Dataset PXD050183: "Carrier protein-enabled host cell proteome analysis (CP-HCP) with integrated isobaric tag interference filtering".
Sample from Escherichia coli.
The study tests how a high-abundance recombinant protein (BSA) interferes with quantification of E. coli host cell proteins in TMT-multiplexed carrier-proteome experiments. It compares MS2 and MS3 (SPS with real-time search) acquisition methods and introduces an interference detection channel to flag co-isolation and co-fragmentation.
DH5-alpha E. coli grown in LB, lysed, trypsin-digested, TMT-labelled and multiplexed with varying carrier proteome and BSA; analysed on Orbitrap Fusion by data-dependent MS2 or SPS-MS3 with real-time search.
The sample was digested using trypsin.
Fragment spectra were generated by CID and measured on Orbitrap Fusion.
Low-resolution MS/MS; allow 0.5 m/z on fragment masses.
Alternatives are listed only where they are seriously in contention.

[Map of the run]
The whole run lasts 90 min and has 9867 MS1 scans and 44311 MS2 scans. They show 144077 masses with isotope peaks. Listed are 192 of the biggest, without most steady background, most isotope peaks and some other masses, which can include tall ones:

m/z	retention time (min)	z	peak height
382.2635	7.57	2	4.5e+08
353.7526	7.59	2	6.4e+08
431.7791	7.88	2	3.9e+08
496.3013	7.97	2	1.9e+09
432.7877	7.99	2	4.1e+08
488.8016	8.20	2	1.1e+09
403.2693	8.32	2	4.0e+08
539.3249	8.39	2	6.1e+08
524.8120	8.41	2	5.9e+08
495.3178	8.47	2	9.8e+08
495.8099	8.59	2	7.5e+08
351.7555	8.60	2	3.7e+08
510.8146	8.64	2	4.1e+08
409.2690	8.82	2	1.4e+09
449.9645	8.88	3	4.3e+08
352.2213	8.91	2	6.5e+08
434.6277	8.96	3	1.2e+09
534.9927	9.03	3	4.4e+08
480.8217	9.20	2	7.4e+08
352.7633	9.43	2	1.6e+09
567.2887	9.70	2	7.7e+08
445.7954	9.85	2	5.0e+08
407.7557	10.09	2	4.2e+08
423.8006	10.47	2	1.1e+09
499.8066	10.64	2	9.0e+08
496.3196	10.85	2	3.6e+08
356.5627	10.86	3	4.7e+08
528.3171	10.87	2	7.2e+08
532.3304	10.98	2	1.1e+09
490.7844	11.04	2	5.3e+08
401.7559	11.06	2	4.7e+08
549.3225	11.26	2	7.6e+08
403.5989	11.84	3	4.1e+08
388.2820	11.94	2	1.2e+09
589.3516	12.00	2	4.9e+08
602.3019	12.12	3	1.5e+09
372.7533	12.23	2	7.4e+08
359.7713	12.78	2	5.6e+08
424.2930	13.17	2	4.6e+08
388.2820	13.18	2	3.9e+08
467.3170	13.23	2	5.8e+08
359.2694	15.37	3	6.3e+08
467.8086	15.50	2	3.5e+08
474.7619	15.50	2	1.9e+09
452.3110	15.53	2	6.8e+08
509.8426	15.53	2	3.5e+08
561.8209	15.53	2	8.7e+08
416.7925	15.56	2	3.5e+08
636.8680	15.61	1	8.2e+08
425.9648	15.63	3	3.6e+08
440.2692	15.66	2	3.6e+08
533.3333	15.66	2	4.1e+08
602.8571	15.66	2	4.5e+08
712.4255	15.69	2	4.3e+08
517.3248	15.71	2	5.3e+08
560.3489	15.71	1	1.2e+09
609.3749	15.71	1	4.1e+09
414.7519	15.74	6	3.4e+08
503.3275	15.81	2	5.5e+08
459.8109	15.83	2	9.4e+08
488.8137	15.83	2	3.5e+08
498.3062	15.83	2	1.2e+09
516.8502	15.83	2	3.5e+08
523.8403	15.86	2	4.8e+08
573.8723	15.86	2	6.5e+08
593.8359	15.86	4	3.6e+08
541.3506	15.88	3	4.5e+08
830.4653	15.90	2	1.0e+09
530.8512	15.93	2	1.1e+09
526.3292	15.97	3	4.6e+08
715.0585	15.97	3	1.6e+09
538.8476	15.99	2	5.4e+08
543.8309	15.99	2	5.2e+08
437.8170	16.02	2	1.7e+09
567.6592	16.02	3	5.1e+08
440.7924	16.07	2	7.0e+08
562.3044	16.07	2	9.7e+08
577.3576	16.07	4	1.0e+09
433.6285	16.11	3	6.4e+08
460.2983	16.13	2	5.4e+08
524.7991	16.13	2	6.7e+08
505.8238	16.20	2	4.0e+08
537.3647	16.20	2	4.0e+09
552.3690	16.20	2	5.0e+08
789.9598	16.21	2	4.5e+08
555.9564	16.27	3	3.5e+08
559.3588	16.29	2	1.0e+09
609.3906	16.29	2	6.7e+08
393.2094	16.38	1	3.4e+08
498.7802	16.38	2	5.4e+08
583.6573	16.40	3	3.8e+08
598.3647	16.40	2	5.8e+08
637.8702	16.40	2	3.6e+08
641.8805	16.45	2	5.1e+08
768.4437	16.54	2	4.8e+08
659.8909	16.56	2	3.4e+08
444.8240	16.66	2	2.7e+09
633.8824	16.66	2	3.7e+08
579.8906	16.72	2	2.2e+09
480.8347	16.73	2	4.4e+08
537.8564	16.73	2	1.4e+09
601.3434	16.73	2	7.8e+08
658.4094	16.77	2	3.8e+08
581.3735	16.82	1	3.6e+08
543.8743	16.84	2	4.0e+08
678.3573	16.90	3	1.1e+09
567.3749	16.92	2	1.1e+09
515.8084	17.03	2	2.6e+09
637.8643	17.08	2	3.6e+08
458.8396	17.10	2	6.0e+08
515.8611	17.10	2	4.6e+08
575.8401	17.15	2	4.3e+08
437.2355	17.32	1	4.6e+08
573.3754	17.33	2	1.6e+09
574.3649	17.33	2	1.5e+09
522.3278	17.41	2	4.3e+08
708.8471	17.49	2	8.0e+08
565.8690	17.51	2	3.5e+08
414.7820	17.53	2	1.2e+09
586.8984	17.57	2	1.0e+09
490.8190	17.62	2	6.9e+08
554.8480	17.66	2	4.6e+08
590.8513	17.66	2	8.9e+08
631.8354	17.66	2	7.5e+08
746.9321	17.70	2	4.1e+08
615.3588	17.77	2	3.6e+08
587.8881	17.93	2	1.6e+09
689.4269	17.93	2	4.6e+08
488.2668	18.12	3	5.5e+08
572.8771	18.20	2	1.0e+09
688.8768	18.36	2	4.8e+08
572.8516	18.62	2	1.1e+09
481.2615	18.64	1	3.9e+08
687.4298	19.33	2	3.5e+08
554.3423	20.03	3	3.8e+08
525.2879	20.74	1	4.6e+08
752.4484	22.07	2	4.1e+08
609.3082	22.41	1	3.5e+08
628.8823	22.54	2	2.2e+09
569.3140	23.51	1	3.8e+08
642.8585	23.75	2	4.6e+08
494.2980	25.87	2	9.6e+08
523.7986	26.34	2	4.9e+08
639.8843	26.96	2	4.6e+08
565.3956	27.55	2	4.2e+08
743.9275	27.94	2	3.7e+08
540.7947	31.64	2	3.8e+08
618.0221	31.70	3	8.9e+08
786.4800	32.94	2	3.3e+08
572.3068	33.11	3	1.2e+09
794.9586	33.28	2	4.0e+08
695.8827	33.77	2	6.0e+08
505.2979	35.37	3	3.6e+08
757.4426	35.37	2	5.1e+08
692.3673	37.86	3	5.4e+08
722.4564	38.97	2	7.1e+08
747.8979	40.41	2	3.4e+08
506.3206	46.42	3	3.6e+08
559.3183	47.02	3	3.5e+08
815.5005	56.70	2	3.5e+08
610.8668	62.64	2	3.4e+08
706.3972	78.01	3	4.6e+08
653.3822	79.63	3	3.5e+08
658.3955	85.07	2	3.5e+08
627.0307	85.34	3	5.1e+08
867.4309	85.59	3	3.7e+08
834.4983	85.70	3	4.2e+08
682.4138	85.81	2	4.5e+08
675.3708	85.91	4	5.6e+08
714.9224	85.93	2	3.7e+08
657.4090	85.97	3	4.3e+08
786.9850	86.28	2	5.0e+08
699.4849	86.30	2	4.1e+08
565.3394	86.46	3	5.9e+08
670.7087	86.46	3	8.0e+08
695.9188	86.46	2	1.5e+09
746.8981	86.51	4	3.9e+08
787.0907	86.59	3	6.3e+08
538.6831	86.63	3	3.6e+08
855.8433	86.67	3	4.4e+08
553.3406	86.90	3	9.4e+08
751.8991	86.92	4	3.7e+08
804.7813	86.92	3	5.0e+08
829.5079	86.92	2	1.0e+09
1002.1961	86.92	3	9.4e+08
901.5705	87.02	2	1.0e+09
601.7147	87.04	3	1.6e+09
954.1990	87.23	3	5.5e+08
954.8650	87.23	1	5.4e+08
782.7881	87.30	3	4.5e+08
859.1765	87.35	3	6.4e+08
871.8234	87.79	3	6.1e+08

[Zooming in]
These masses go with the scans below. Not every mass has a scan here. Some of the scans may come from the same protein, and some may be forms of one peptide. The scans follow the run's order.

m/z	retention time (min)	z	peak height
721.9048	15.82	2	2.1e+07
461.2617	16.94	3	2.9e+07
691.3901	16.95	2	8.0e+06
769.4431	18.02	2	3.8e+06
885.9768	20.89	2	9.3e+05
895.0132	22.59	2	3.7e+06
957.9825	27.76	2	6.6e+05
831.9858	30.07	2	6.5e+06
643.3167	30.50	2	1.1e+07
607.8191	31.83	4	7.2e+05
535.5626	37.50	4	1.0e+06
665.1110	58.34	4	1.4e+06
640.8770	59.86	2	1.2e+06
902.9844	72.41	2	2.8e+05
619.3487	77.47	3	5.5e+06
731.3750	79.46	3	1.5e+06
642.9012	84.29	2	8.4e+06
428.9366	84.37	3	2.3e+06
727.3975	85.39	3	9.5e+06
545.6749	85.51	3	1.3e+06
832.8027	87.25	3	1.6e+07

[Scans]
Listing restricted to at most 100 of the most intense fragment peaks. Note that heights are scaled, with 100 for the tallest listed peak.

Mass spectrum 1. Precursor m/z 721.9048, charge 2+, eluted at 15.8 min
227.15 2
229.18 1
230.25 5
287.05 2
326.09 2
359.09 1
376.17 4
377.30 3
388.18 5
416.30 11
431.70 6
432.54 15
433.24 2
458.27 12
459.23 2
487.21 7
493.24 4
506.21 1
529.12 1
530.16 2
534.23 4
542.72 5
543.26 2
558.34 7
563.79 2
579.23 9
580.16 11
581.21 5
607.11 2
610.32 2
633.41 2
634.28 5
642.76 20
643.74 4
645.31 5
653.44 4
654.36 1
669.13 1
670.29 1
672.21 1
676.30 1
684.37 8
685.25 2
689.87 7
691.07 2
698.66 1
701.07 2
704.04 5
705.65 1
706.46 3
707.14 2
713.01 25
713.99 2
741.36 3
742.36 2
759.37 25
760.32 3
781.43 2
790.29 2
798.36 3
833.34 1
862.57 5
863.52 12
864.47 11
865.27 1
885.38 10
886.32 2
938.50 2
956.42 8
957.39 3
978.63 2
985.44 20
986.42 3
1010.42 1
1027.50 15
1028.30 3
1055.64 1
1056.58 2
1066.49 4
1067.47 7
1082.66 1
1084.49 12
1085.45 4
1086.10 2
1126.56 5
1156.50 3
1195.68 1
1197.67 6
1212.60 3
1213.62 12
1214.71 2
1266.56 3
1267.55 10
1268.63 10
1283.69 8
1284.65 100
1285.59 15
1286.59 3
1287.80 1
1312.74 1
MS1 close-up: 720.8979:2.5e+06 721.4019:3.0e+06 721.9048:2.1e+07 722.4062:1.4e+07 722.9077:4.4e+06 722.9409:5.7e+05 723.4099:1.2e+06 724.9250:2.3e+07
Assignments:
- 388.18: a2
- 416.30: b2
- 458.27: y4
- 487.21: b3
- 558.34: b4
- 579.23: y11++
- 645.31: b5
- 684.37: y6
- 685.25: y6 13C
- 713.01: parent-H2O++
- 741.36: b6-H2O
- 759.37: b6
- 760.32: b6 13C
- 798.36: y7
- 885.38: y8
- 886.32: y8 13C
- 956.42: y9
- 957.39: y9 13C
- 985.44: b8
- 986.42: b8 13C
- 1027.50: y10
- 1028.30: y10 13C
- 1066.49: b9-H2O
- 1067.47: b9-NH3
- 1084.49: b9
- 1085.45: b9 13C
- 1156.50: y11
- 1197.67: b10
- 1268.63: b11
Peptide: [+229.1629]-GEAASNPEVIAR (90%)
Protein: Phosphoenolpyruvate carboxylase (ppc, Q8X743)

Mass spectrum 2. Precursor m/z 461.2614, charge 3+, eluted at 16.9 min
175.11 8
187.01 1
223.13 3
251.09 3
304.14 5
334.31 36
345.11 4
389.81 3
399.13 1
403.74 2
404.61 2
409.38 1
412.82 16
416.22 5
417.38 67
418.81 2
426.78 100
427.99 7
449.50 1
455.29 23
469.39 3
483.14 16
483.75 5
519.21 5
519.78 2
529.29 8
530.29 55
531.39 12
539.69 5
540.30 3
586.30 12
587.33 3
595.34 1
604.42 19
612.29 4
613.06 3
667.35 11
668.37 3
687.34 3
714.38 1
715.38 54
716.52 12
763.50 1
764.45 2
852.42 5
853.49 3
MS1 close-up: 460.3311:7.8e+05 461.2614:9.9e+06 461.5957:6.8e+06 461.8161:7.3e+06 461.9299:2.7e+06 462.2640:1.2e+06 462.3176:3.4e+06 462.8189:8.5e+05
Assignments:
- 175.11: y1
- 304.14: y2
- 334.31: y5++
- 345.11: b1
- 389.81: y6-H2O++
- 416.22: b2
- 417.38: y3
- 426.78: b6++
- 455.29: parent-H2O+++
- 483.14: b7++
- 519.21: y9++
- 529.29: b3
- 530.29: y4
- 531.39: y4 13C
- 540.30: b8++
- 586.30: b4
- 587.33: b4 13C
- 604.42: b9++
- 667.35: y5
- 668.37: y5 13C
- 715.38: b5
- 716.52: b5 13C
- 852.42: b6
Peptide: [+229.1629]-DALGEHILER (99%)
Protein: Phosphoenolpyruvate carboxylase (ppc, Q8X743)

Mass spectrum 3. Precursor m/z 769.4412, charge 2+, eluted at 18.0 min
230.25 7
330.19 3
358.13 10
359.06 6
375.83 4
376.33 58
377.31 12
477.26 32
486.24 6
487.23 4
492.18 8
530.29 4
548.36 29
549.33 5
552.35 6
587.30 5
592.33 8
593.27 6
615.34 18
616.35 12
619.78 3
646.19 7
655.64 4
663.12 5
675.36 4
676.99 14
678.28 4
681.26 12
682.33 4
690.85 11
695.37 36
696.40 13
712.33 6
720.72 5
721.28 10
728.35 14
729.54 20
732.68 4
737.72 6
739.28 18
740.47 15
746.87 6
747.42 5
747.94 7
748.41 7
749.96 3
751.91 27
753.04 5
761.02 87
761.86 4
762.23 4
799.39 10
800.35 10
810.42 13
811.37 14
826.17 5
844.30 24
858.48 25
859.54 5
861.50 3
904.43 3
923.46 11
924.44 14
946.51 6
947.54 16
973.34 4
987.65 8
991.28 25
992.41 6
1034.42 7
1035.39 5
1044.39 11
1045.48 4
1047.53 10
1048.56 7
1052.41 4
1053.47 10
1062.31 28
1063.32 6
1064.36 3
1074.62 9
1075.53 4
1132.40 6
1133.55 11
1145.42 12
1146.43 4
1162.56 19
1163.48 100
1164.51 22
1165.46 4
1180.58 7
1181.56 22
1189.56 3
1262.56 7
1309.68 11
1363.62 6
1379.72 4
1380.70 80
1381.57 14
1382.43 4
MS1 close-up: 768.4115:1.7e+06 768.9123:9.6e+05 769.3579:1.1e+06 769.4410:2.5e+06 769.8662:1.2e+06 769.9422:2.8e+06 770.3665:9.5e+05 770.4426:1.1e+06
Assignments:
- 330.19: a1
- 358.13: b1
- 376.33: y1
- 377.31: y1 13C
- 486.24: b2
- 587.30: a3
- 592.33: y3
- 615.34: b3
- 728.35: b4
- 739.28: y4
- 799.39: b5
- 810.42: y5
- 923.46: y6
- 946.51: b6
- 1047.53: b7
- 1048.56: b7 13C
- 1162.56: b8
- 1180.58: y8
Peptide: [+229.1629]-QQEIAFTDK[+229.1629] (99%)
Protein: Histidine-binding periplasmic protein (hisJ, P0AEU2)

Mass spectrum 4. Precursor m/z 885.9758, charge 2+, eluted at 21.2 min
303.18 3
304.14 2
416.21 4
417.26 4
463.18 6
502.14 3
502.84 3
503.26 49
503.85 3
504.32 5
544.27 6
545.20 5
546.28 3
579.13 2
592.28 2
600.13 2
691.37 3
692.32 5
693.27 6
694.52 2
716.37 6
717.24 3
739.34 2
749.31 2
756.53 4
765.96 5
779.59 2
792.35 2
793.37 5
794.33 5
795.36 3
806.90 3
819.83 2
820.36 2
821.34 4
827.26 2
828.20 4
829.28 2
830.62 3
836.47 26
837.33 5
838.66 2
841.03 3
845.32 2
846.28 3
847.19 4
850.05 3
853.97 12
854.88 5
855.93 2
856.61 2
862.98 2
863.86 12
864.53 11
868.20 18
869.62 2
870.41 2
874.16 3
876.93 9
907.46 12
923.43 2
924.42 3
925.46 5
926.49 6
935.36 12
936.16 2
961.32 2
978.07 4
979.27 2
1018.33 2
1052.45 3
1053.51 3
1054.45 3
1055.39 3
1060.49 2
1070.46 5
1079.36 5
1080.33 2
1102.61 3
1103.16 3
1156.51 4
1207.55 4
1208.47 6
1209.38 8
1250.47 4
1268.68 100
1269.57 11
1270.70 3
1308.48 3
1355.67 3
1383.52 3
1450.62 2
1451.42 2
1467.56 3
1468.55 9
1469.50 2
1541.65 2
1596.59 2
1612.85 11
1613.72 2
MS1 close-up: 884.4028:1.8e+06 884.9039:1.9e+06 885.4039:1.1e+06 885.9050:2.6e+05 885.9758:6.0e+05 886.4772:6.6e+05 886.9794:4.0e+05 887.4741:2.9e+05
Assignments:
- 463.18: y2
- 503.26: b3
- 592.28: y3
- 739.34: y4
- 836.47: y5
- 837.33: y5 13C
- 864.53: b6
- 876.93: parent-H2O++
- 907.46: y6
- 935.36: b7
- 936.16: b7 13C
- 1052.45: y7-H2O
- 1053.51: y7-NH3
- 1070.46: y7
- 1268.68: y9
- 1269.57: y9 13C
- 1308.48: b10
Peptide: [+229.1629]-GTDPTYAPFESK[+229.1629] (99%)
Protein: Histidine-binding periplasmic protein (hisJ, P0AEU2)

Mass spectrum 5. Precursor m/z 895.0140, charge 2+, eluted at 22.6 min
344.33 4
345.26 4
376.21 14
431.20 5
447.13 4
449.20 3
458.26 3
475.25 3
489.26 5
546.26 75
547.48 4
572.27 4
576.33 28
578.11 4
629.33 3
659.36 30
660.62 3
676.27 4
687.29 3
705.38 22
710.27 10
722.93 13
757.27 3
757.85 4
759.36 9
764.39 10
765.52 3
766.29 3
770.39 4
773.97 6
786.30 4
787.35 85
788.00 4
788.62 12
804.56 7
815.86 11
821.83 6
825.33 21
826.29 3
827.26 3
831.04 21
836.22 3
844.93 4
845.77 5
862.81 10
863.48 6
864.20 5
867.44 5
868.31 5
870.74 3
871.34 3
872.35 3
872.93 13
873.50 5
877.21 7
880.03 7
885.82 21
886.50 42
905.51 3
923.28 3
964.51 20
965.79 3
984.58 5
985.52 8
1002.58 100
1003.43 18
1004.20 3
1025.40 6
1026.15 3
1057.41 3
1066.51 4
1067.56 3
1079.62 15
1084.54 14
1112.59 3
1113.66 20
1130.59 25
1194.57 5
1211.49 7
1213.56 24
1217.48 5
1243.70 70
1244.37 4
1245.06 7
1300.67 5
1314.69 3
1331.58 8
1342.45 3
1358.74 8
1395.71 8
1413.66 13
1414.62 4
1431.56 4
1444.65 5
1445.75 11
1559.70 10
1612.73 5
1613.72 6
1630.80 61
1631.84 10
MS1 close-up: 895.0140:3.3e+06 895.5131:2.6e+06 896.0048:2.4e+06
Assignments:
- 376.21: y1
- 431.20: b2
- 489.26: y2
- 546.26: b3
- 576.33: y3
- 659.36: b4
- 687.29: y4-H2O
- 705.38: y4
- 759.36: a5
- 770.39: b5-NH3
- 787.35: b5
- 804.56: y5
- 867.44: b6-NH3
- 885.82: parent-H2O++
- 905.51: y6
- 984.58: y7-H2O
- 1002.58: y7
- 1003.43: y7 13C
- 1066.51: b8-H2O
- 1084.54: b8
- 1112.59: y8-H2O
- 1113.66: y8-NH3
- 1130.59: y8
- 1213.56: b9
- 1243.70: y9
- 1300.67: b10
- 1358.74: y10
- 1395.71: b11-H2O
- 1413.66: b11
- 1414.62: b11 13C
- 1445.75: y11
Peptide: [+229.1629]-NSDIQPTVESLK[+229.1629] (99%)
Protein: Histidine-binding periplasmic protein (hisJ, P0AEU2)

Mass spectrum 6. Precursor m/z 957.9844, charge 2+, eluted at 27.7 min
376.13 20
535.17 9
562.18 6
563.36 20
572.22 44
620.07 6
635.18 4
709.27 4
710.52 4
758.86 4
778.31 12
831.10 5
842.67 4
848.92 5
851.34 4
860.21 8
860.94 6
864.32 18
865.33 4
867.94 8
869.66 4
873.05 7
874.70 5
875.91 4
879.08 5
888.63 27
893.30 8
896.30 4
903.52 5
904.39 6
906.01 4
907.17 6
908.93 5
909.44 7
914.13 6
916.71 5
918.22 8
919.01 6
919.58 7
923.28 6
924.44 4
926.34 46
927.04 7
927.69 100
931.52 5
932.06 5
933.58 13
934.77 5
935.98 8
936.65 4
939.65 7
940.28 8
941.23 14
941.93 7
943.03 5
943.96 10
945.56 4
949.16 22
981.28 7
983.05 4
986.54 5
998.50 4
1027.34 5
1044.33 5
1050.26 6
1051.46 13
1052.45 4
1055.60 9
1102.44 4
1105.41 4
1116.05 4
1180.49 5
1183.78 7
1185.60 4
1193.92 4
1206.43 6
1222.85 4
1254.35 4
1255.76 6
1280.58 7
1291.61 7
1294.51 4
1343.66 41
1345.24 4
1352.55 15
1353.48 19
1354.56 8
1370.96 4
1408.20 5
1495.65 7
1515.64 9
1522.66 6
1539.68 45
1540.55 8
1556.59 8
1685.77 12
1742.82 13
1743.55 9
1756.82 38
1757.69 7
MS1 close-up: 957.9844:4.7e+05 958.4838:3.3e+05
Assignments:
- 376.13: y1
- 562.18: y3
- 572.22: b4
- 778.31: y5
- 864.32: b6
- 865.33: b6 13C
- 949.16: parent-H2O++
- 1051.46: y7
- 1052.45: y7 13C
- 1180.49: y8
- 1206.43: b9-H2O
- 1343.66: y9
- 1353.48: b10
- 1354.56: b10 13C
- 1515.64: y11
- 1539.68: b12
- 1540.55: b12 13C
Peptide: [+229.1629]-GIGDYESWSEADK[+229.1629] (99%)
Protein: Phosphoenolpyruvate carboxylase (ppc, Q8X743)

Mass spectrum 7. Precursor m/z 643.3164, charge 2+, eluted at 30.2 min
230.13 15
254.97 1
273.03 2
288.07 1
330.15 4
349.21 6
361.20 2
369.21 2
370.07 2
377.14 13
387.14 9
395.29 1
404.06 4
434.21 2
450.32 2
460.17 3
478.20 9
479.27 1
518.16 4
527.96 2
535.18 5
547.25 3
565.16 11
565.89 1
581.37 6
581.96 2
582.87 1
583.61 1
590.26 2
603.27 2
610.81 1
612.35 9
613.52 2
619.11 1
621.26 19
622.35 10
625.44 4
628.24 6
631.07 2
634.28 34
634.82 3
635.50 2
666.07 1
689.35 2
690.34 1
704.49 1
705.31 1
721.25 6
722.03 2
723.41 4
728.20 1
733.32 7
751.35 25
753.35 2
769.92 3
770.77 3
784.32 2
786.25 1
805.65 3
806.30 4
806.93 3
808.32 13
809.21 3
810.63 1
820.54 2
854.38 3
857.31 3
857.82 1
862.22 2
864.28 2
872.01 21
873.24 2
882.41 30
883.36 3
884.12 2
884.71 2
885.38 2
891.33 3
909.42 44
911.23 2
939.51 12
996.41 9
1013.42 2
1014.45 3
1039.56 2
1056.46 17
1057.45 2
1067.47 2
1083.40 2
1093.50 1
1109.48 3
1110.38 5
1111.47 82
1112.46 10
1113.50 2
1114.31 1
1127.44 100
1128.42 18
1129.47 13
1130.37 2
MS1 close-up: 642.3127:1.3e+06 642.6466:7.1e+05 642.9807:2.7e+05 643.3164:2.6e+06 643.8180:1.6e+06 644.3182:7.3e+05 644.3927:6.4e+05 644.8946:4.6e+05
Assignments:
- 273.03: y2-NH3
- 330.15: y3-NH3
- 349.21: a1
- 377.14: b1
- 387.14: y4-NH3
- 404.06: y4
- 450.32: a2
- 460.17: b2-H2O
- 478.20: b2
- 479.27: b2 13C
- 518.16: y5-NH3
- 535.18: y5
- 547.25: b3-H2O
- 565.16: b3
- 634.28: parent-H2O++
- 721.25: y6
- 723.41: a4
- 733.32: b4-H2O
- 751.35: b4
- 808.32: y7
- 809.21: y7 13C
- 854.38: a5
- 882.41: b5
- 883.36: b5 13C
- 891.33: y8-H2O
- 909.42: y8
- 939.51: b6
- 996.41: b7
- 1111.47: b8
- 1112.46: b8 13C
Peptide: [+229.1629]-FTSWMGGDR (99%)
Protein: Phosphoenolpyruvate carboxylase (ppc, Q8X743)

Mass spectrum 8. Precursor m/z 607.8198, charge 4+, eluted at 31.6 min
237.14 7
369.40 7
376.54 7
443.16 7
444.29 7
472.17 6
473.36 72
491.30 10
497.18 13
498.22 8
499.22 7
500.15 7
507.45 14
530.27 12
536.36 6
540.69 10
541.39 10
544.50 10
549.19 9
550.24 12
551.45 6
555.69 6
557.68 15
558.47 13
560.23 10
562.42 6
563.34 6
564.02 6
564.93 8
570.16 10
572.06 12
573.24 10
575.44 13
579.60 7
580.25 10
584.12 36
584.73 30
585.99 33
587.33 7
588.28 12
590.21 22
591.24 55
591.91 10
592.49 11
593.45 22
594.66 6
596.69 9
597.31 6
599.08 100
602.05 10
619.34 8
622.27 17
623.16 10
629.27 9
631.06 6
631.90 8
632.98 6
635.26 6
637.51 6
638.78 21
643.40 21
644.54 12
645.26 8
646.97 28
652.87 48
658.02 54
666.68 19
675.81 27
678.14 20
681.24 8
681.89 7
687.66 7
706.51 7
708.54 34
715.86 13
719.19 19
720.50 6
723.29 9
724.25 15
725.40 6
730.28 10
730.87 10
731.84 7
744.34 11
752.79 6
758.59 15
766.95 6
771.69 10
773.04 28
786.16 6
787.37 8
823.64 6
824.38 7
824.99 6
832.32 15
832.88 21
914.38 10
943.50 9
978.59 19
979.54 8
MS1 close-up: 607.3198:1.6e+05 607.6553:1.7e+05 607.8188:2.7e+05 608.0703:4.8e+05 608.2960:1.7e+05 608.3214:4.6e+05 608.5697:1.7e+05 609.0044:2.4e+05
Assignments:
- 369.40: b4
- 473.36: y2
- 497.18: b5
- 507.45: b10++
- 536.36: b6-H2O
- 544.50: y3
- 658.02: y9++
- 708.54: y10++
- 730.28: y4
- 773.04: y11++
- 978.59: b18++ or y6-H2O
Peptide: VGVLQGTTQETFGNEHWAPK[+229.1629] (99%)
Protein: Histidine-binding periplasmic protein (hisJ, P0AEU2)

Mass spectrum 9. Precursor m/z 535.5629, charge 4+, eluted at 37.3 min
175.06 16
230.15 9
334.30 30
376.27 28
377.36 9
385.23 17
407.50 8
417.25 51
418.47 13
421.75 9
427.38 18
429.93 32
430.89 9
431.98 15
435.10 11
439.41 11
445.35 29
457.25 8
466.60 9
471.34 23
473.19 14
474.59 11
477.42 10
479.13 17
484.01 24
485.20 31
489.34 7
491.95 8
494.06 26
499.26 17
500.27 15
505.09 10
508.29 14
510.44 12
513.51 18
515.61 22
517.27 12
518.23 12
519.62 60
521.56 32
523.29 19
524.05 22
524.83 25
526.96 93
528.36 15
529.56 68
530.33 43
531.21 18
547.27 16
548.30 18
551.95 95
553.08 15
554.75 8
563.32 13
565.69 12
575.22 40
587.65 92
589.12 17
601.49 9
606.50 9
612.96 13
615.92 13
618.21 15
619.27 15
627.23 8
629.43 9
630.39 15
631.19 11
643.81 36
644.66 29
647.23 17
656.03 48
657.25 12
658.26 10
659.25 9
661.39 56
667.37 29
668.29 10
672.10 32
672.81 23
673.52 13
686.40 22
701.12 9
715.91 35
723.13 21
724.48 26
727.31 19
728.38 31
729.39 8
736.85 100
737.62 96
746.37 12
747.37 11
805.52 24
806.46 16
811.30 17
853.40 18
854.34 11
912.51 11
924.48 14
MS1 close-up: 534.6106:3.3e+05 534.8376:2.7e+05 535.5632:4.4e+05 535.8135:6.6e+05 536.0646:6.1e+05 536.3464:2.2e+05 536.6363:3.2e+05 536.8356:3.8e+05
Against scan 2, this peptide measures about 757.46 Da heavier. The peaks in common include scan 2's y1, y3, y5 and y9++. Shifted by that mass, divided by the ion's charge: that scan's b6++ to 805.52 (b11++ here).
Assignments:
- 175.06: y1
- 417.25: y3
- 427.38: y7++
- 484.01: y8++
- 489.34: a3
- 517.27: b3
- 519.62: y9++
- 551.95: b6++
- 575.22: b12+++
- 587.65: b7++
- 630.39: b4
- 643.81: b8++
- 656.03: b14+++
- 667.37: y5
- 668.29: y5 13C
- 736.85: b10++
- 805.52: b11++
Peptide: [+229.1629]-GETIK[+229.1629]DALGEHILER (99%)
Protein: Phosphoenolpyruvate carboxylase (ppc, Q8X743)

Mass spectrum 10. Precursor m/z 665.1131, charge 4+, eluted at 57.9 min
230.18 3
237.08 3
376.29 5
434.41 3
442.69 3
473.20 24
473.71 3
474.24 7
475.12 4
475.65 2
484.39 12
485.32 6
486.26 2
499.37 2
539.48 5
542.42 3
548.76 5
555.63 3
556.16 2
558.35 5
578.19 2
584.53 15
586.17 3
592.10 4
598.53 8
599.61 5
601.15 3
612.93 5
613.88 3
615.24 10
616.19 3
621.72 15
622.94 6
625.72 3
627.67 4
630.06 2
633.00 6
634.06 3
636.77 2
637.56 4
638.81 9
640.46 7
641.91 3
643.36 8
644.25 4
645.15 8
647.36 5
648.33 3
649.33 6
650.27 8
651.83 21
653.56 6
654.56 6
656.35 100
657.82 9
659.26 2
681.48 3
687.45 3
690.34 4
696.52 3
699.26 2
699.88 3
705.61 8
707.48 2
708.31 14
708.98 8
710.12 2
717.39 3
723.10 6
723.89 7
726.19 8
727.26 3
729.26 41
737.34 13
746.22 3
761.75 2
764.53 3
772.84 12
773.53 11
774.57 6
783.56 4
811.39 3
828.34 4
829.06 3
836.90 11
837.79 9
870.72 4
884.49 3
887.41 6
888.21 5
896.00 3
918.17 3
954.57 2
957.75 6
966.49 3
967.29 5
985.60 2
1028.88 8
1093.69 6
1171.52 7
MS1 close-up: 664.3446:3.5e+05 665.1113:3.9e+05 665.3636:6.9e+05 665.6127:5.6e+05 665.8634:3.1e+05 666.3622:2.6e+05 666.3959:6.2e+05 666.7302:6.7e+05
Against scan 8, the neutral mass is about 229.17 Da heavier. Shared peaks include that scan's y2, y9++ and y11++. Shifted by that mass, divided by the ion's charge: scan 8's b4 to 598.53, b10++ to 621.72.
Assignments:
- 376.29: y1
- 473.20: y2
- 584.53: y8++
- 598.53: b4
- 621.72: b10++
- 657.82: y9++
- 708.31: y10++ or b5-H2O
- 729.26: b18+++
- 737.34: b12-H2O++ or b12-NH3++
- 772.84: y11++
- 836.90: y12++
- 884.49: b7
- 985.60: b8
Peptide: [+229.1629]-VGVLQGTTQETFGNEHWAPK[+229.1629] (99%)
Protein: Histidine-binding periplasmic protein (hisJ, P0AEU2)

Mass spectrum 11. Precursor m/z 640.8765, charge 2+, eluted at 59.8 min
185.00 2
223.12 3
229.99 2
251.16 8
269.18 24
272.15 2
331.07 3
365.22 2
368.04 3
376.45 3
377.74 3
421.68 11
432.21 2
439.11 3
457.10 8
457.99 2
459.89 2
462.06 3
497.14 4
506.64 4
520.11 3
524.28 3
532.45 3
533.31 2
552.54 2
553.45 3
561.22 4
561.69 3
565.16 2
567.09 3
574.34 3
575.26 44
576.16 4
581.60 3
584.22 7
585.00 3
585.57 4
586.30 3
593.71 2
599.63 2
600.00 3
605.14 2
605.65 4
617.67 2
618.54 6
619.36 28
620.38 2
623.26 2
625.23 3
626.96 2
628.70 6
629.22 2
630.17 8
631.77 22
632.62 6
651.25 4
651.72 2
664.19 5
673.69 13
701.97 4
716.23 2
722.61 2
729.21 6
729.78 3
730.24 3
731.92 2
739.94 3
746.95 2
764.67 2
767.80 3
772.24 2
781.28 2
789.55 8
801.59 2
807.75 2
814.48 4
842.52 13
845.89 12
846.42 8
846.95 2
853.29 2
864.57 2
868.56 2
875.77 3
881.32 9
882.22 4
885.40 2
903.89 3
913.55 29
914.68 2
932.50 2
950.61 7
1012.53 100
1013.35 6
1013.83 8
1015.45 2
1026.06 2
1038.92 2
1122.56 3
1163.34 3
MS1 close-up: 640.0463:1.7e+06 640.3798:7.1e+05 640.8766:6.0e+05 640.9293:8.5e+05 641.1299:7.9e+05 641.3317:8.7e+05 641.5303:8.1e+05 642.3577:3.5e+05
Assignments:
- 251.16: y2-H2O
- 269.18: y2
- 575.26: b9++
- 630.17: b4
- 631.77: parent-H2O++
- 842.52: b6
- 913.55: b7
- 914.68: b7 13C
- 932.50: y9-H2O
- 950.61: y9
- 1012.53: b8
- 1013.35: b8 13C
Peptide: [+229.1629]-TPSDVLAVHL (99%)
Protein: Phosphoenolpyruvate carboxylase (ppc, Q8X743)

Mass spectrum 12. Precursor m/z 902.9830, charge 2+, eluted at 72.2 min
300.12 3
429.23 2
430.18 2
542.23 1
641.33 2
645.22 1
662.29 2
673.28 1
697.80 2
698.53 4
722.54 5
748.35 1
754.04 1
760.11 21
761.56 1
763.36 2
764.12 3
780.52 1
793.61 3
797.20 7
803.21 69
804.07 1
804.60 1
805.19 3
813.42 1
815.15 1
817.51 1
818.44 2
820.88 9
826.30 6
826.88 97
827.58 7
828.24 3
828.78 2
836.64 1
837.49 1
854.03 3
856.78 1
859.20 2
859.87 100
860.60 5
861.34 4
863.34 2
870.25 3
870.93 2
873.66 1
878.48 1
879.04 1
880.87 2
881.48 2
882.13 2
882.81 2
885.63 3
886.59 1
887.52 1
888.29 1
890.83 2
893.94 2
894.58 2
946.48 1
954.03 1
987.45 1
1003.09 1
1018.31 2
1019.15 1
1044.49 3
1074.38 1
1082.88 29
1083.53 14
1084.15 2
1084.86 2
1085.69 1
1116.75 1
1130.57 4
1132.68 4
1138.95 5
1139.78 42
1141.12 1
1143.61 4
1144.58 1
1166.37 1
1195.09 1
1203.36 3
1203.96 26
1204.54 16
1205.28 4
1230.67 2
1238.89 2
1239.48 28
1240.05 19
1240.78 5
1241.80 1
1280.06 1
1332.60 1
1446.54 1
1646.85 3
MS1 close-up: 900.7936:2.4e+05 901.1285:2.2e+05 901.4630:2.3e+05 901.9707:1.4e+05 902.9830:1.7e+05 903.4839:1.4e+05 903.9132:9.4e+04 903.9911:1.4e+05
Assignments:
- 662.29: y5
- 859.87: b5
- 1044.49: b7
- 1132.68: y9
- 1143.61: b8
- 1144.58: b8 13C
- 1240.78: b9
- 1241.80: b9 13C
Peptide: [+229.1629]-ENSLWQGVPNYLR (70%)
Protein: Phosphoenolpyruvate carboxylase (ppc, Q8X743), if the peptide is right

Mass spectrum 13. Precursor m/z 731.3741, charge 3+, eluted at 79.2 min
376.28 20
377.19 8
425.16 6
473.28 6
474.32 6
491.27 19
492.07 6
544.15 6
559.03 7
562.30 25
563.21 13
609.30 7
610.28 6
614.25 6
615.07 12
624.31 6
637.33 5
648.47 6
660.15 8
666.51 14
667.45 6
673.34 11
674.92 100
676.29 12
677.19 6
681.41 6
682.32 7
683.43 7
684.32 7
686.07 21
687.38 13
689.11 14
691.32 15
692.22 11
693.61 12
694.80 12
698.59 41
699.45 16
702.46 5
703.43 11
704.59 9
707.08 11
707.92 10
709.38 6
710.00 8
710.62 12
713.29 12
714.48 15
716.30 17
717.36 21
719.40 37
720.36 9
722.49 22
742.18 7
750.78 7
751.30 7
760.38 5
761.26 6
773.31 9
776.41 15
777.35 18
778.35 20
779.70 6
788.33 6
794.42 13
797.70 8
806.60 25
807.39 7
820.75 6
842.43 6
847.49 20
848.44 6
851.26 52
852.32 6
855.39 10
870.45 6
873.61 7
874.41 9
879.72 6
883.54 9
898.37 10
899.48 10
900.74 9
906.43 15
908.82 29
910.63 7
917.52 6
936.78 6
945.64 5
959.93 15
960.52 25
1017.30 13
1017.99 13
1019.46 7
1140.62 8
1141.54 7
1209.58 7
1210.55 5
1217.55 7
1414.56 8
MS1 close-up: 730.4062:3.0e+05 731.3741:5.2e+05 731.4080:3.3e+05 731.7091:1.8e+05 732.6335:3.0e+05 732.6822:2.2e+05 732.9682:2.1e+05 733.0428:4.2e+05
Assignments:
- 376.28: y1
- 473.28: y2-H2O
- 491.27: y2
- 492.07: y2 13C
- 562.30: y3
- 614.25: b9++
- 673.34: y4-H2O
- 676.29: b4
- 677.19: b4 13C
- 691.32: y4
- 698.59: b10-H2O++
- 760.38: y5-H2O
- 778.35: y5
- 851.26: b13++
- 899.48: b14-H2O++
- 1140.62: b8
- 1141.54: b8 13C
- 1209.58: b9-H2O
- 1210.55: b9-H2O 13C
Peptide: [+229.1629]-YLGIGDYESWSEADK[+229.1629] with an M+1 precursor (90%)
Protein: Phosphoenolpyruvate carboxylase (ppc, Q8X743)

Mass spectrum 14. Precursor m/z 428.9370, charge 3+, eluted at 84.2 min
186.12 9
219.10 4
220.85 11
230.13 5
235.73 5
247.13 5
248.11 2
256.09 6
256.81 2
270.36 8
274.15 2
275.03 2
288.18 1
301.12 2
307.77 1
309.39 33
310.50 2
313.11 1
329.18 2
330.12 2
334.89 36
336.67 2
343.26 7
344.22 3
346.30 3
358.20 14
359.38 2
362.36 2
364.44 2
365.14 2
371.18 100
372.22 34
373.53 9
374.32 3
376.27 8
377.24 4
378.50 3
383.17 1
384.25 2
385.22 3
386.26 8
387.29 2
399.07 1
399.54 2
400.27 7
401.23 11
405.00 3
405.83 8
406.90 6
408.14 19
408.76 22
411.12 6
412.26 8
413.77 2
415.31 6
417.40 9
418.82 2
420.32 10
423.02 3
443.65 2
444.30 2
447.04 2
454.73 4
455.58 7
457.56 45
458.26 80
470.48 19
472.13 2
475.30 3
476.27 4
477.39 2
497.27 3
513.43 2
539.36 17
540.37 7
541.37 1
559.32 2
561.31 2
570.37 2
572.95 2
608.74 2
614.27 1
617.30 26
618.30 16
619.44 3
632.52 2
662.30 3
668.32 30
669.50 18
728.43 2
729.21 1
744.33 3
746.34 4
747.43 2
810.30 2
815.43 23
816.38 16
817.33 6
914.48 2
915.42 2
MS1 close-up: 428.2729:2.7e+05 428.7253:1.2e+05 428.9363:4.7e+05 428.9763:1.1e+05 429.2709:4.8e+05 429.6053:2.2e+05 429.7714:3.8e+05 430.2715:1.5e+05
Assignments:
- 186.12: y3++
- 220.85: b2++
- 235.73: y4++
- 256.09: y2-H2O
- 270.36: b3++
- 309.39: y5++
- 334.89: b4++
- 343.26: b1
- 371.18: y3
- 372.22: y3 13C
- 373.53: y6++
- 408.14: b5++
- 412.26: a2
- 458.26: b6++
- 539.36: b3
- 540.37: b3 13C
- 617.30: y5
- 668.32: b4
- 746.34: y6
- 747.43: y6 13C
- 815.43: b5
- 816.38: b5 13C
Peptide: [+229.1629]-LPVEFVPVR (99%)
Protein: Phosphoenolpyruvate carboxylase (ppc, Q8X743)

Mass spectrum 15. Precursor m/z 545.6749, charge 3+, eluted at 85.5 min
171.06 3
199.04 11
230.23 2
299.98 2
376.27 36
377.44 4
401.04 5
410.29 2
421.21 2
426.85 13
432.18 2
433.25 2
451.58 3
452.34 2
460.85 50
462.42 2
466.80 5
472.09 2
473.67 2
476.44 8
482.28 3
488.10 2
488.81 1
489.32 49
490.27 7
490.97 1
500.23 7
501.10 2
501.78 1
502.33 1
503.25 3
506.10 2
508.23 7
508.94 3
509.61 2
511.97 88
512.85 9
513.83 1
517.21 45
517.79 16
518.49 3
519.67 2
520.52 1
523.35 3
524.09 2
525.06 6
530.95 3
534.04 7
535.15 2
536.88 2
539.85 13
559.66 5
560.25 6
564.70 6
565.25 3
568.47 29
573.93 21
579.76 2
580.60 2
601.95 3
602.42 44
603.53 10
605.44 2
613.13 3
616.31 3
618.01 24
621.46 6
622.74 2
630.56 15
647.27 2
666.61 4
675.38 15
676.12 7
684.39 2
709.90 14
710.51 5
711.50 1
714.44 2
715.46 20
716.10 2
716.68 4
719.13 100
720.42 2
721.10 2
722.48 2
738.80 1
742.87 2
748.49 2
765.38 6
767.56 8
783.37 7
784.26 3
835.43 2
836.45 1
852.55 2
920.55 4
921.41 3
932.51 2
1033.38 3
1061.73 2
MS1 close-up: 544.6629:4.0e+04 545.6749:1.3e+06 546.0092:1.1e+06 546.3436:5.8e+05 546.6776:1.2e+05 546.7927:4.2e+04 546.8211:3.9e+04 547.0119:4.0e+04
Assignments:
- 171.06: a2
- 199.04: b2
- 376.27: y1
- 377.44: y1 13C
- 401.04: b4
- 426.85: y5++
- 460.85: b9++
- 476.44: y6++
- 482.28: b5-H2O
- 489.32: y2
- 490.27: y2 13C
- 500.23: b5
- 501.10: b5 13C
- 511.97: y7++
- 517.21: b10++
- 539.85: parent-H2O+++
- 568.47: y8++
- 573.93: b11++
- 602.42: y3
- 603.53: y3 13C
- 618.01: y9++
- 630.56: b12++
- 675.38: y10++
- 709.90: y11-H2O++
- 715.46: y4
- 719.13: y11++
- 765.38: b8-H2O
- 767.56: y12++
- 783.37: b8
- 784.26: b8 13C
- 852.55: y5
- 920.55: b9
- 921.41: b9 13C
Peptide: TPSDVLAVHLLLK[+229.1629] (99%)
Protein: Phosphoenolpyruvate carboxylase (ppc, Q8X743)

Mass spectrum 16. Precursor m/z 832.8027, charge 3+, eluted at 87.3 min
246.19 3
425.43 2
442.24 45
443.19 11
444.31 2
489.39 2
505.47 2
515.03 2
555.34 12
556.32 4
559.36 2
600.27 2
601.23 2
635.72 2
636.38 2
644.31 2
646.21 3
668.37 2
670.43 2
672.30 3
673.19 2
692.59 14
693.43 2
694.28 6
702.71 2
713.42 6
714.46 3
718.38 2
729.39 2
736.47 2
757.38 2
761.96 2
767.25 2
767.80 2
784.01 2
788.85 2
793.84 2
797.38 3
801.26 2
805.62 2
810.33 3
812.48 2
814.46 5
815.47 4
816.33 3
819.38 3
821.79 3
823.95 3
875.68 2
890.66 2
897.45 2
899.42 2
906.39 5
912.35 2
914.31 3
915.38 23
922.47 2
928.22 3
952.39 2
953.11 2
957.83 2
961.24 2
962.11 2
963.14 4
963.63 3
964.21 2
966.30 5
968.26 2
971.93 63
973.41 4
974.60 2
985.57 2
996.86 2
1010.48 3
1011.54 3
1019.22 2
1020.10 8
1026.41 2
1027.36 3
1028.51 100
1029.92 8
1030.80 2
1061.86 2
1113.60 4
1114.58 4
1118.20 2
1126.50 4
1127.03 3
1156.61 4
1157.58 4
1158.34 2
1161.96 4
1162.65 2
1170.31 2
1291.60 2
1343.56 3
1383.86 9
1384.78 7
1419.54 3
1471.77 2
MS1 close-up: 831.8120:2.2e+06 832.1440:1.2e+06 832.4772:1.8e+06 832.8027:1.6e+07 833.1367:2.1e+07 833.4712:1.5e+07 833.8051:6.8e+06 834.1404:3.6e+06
Assignments:
- 246.19: y2
- 442.24: y4
- 443.19: y4 13C
- 555.34: y5
- 556.32: y5 13C
- 600.27: b3
- 668.37: y6
- 692.59: b10++
- 713.42: b4
- 714.46: b4 13C
- 814.46: b5
- 915.38: b6 or b14++
- 971.93: b15++
- 1028.51: b7 or b16++
- 1113.60: y10
- 1156.61: b8
- 1157.58: b8 13C
- 1383.86: b10
- 1384.78: b10 13C
Peptide: [+229.1629]-QELLTTLQNLSNDELLPVAR (99%)
Protein: Phosphoenolpyruvate carboxylase (ppc, Q8X743)

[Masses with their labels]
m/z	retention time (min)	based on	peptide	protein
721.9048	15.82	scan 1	[+229.1629]-GEAASNPEVIAR	ppc
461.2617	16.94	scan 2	[+229.1629]-DALGEHILER	ppc
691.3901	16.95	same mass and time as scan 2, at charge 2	[+229.1629]-DALGEHILER	ppc
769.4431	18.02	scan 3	[+229.1629]-QQEIAFTDK[+229.1629]	hisJ
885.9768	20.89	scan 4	[+229.1629]-GTDPTYAPFESK[+229.1629]	hisJ
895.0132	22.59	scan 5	[+229.1629]-NSDIQPTVESLK[+229.1629]	hisJ
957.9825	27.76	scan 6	[+229.1629]-GIGDYESWSEADK[+229.1629]	ppc
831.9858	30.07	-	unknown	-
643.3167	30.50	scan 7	[+229.1629]-FTSWMGGDR	ppc
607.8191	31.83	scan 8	VGVLQGTTQETFGNEHWAPK[+229.1629]	hisJ
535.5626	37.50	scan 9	[+229.1629]-GETIK[+229.1629]DALGEHILER	ppc
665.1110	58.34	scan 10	[+229.1629]-VGVLQGTTQETFGNEHWAPK[+229.1629]	hisJ
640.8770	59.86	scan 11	[+229.1629]-TPSDVLAVHL	ppc
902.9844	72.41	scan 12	[+229.1629]-ENSLWQGVPNYLR (uncertain)	ppc, if the peptide is right
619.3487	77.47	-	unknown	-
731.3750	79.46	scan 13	[+229.1629]-YLGIGDYESWSEADK[+229.1629] with an M+1 precursor	ppc
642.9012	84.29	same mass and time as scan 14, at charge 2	[+229.1629]-LPVEFVPVR	ppc
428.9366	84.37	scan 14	[+229.1629]-LPVEFVPVR	ppc
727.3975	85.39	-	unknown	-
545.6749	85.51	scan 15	TPSDVLAVHLLLK[+229.1629]	ppc
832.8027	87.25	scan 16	[+229.1629]-QELLTTLQNLSNDELLPVAR	ppc

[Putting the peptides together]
- Scans 1, 2, 6, 7, 9, 11, 13, 14, 15 and 16: 10 peptides of Phosphoenolpyruvate carboxylase (ppc, Q8X743). These scans cover residues 20-34, 54-73, 95-106, 236-253, 412-426 and 479-491 of its 883 residues. Scan 12 may belong here too.
- Scans 3, 4, 5, 8 and 10: 4 peptides of Histidine-binding periplasmic protein (hisJ, P0AEU2). These scans cover residues 31-42, 100-108, 121-132 and 136-155 of its 260 residues.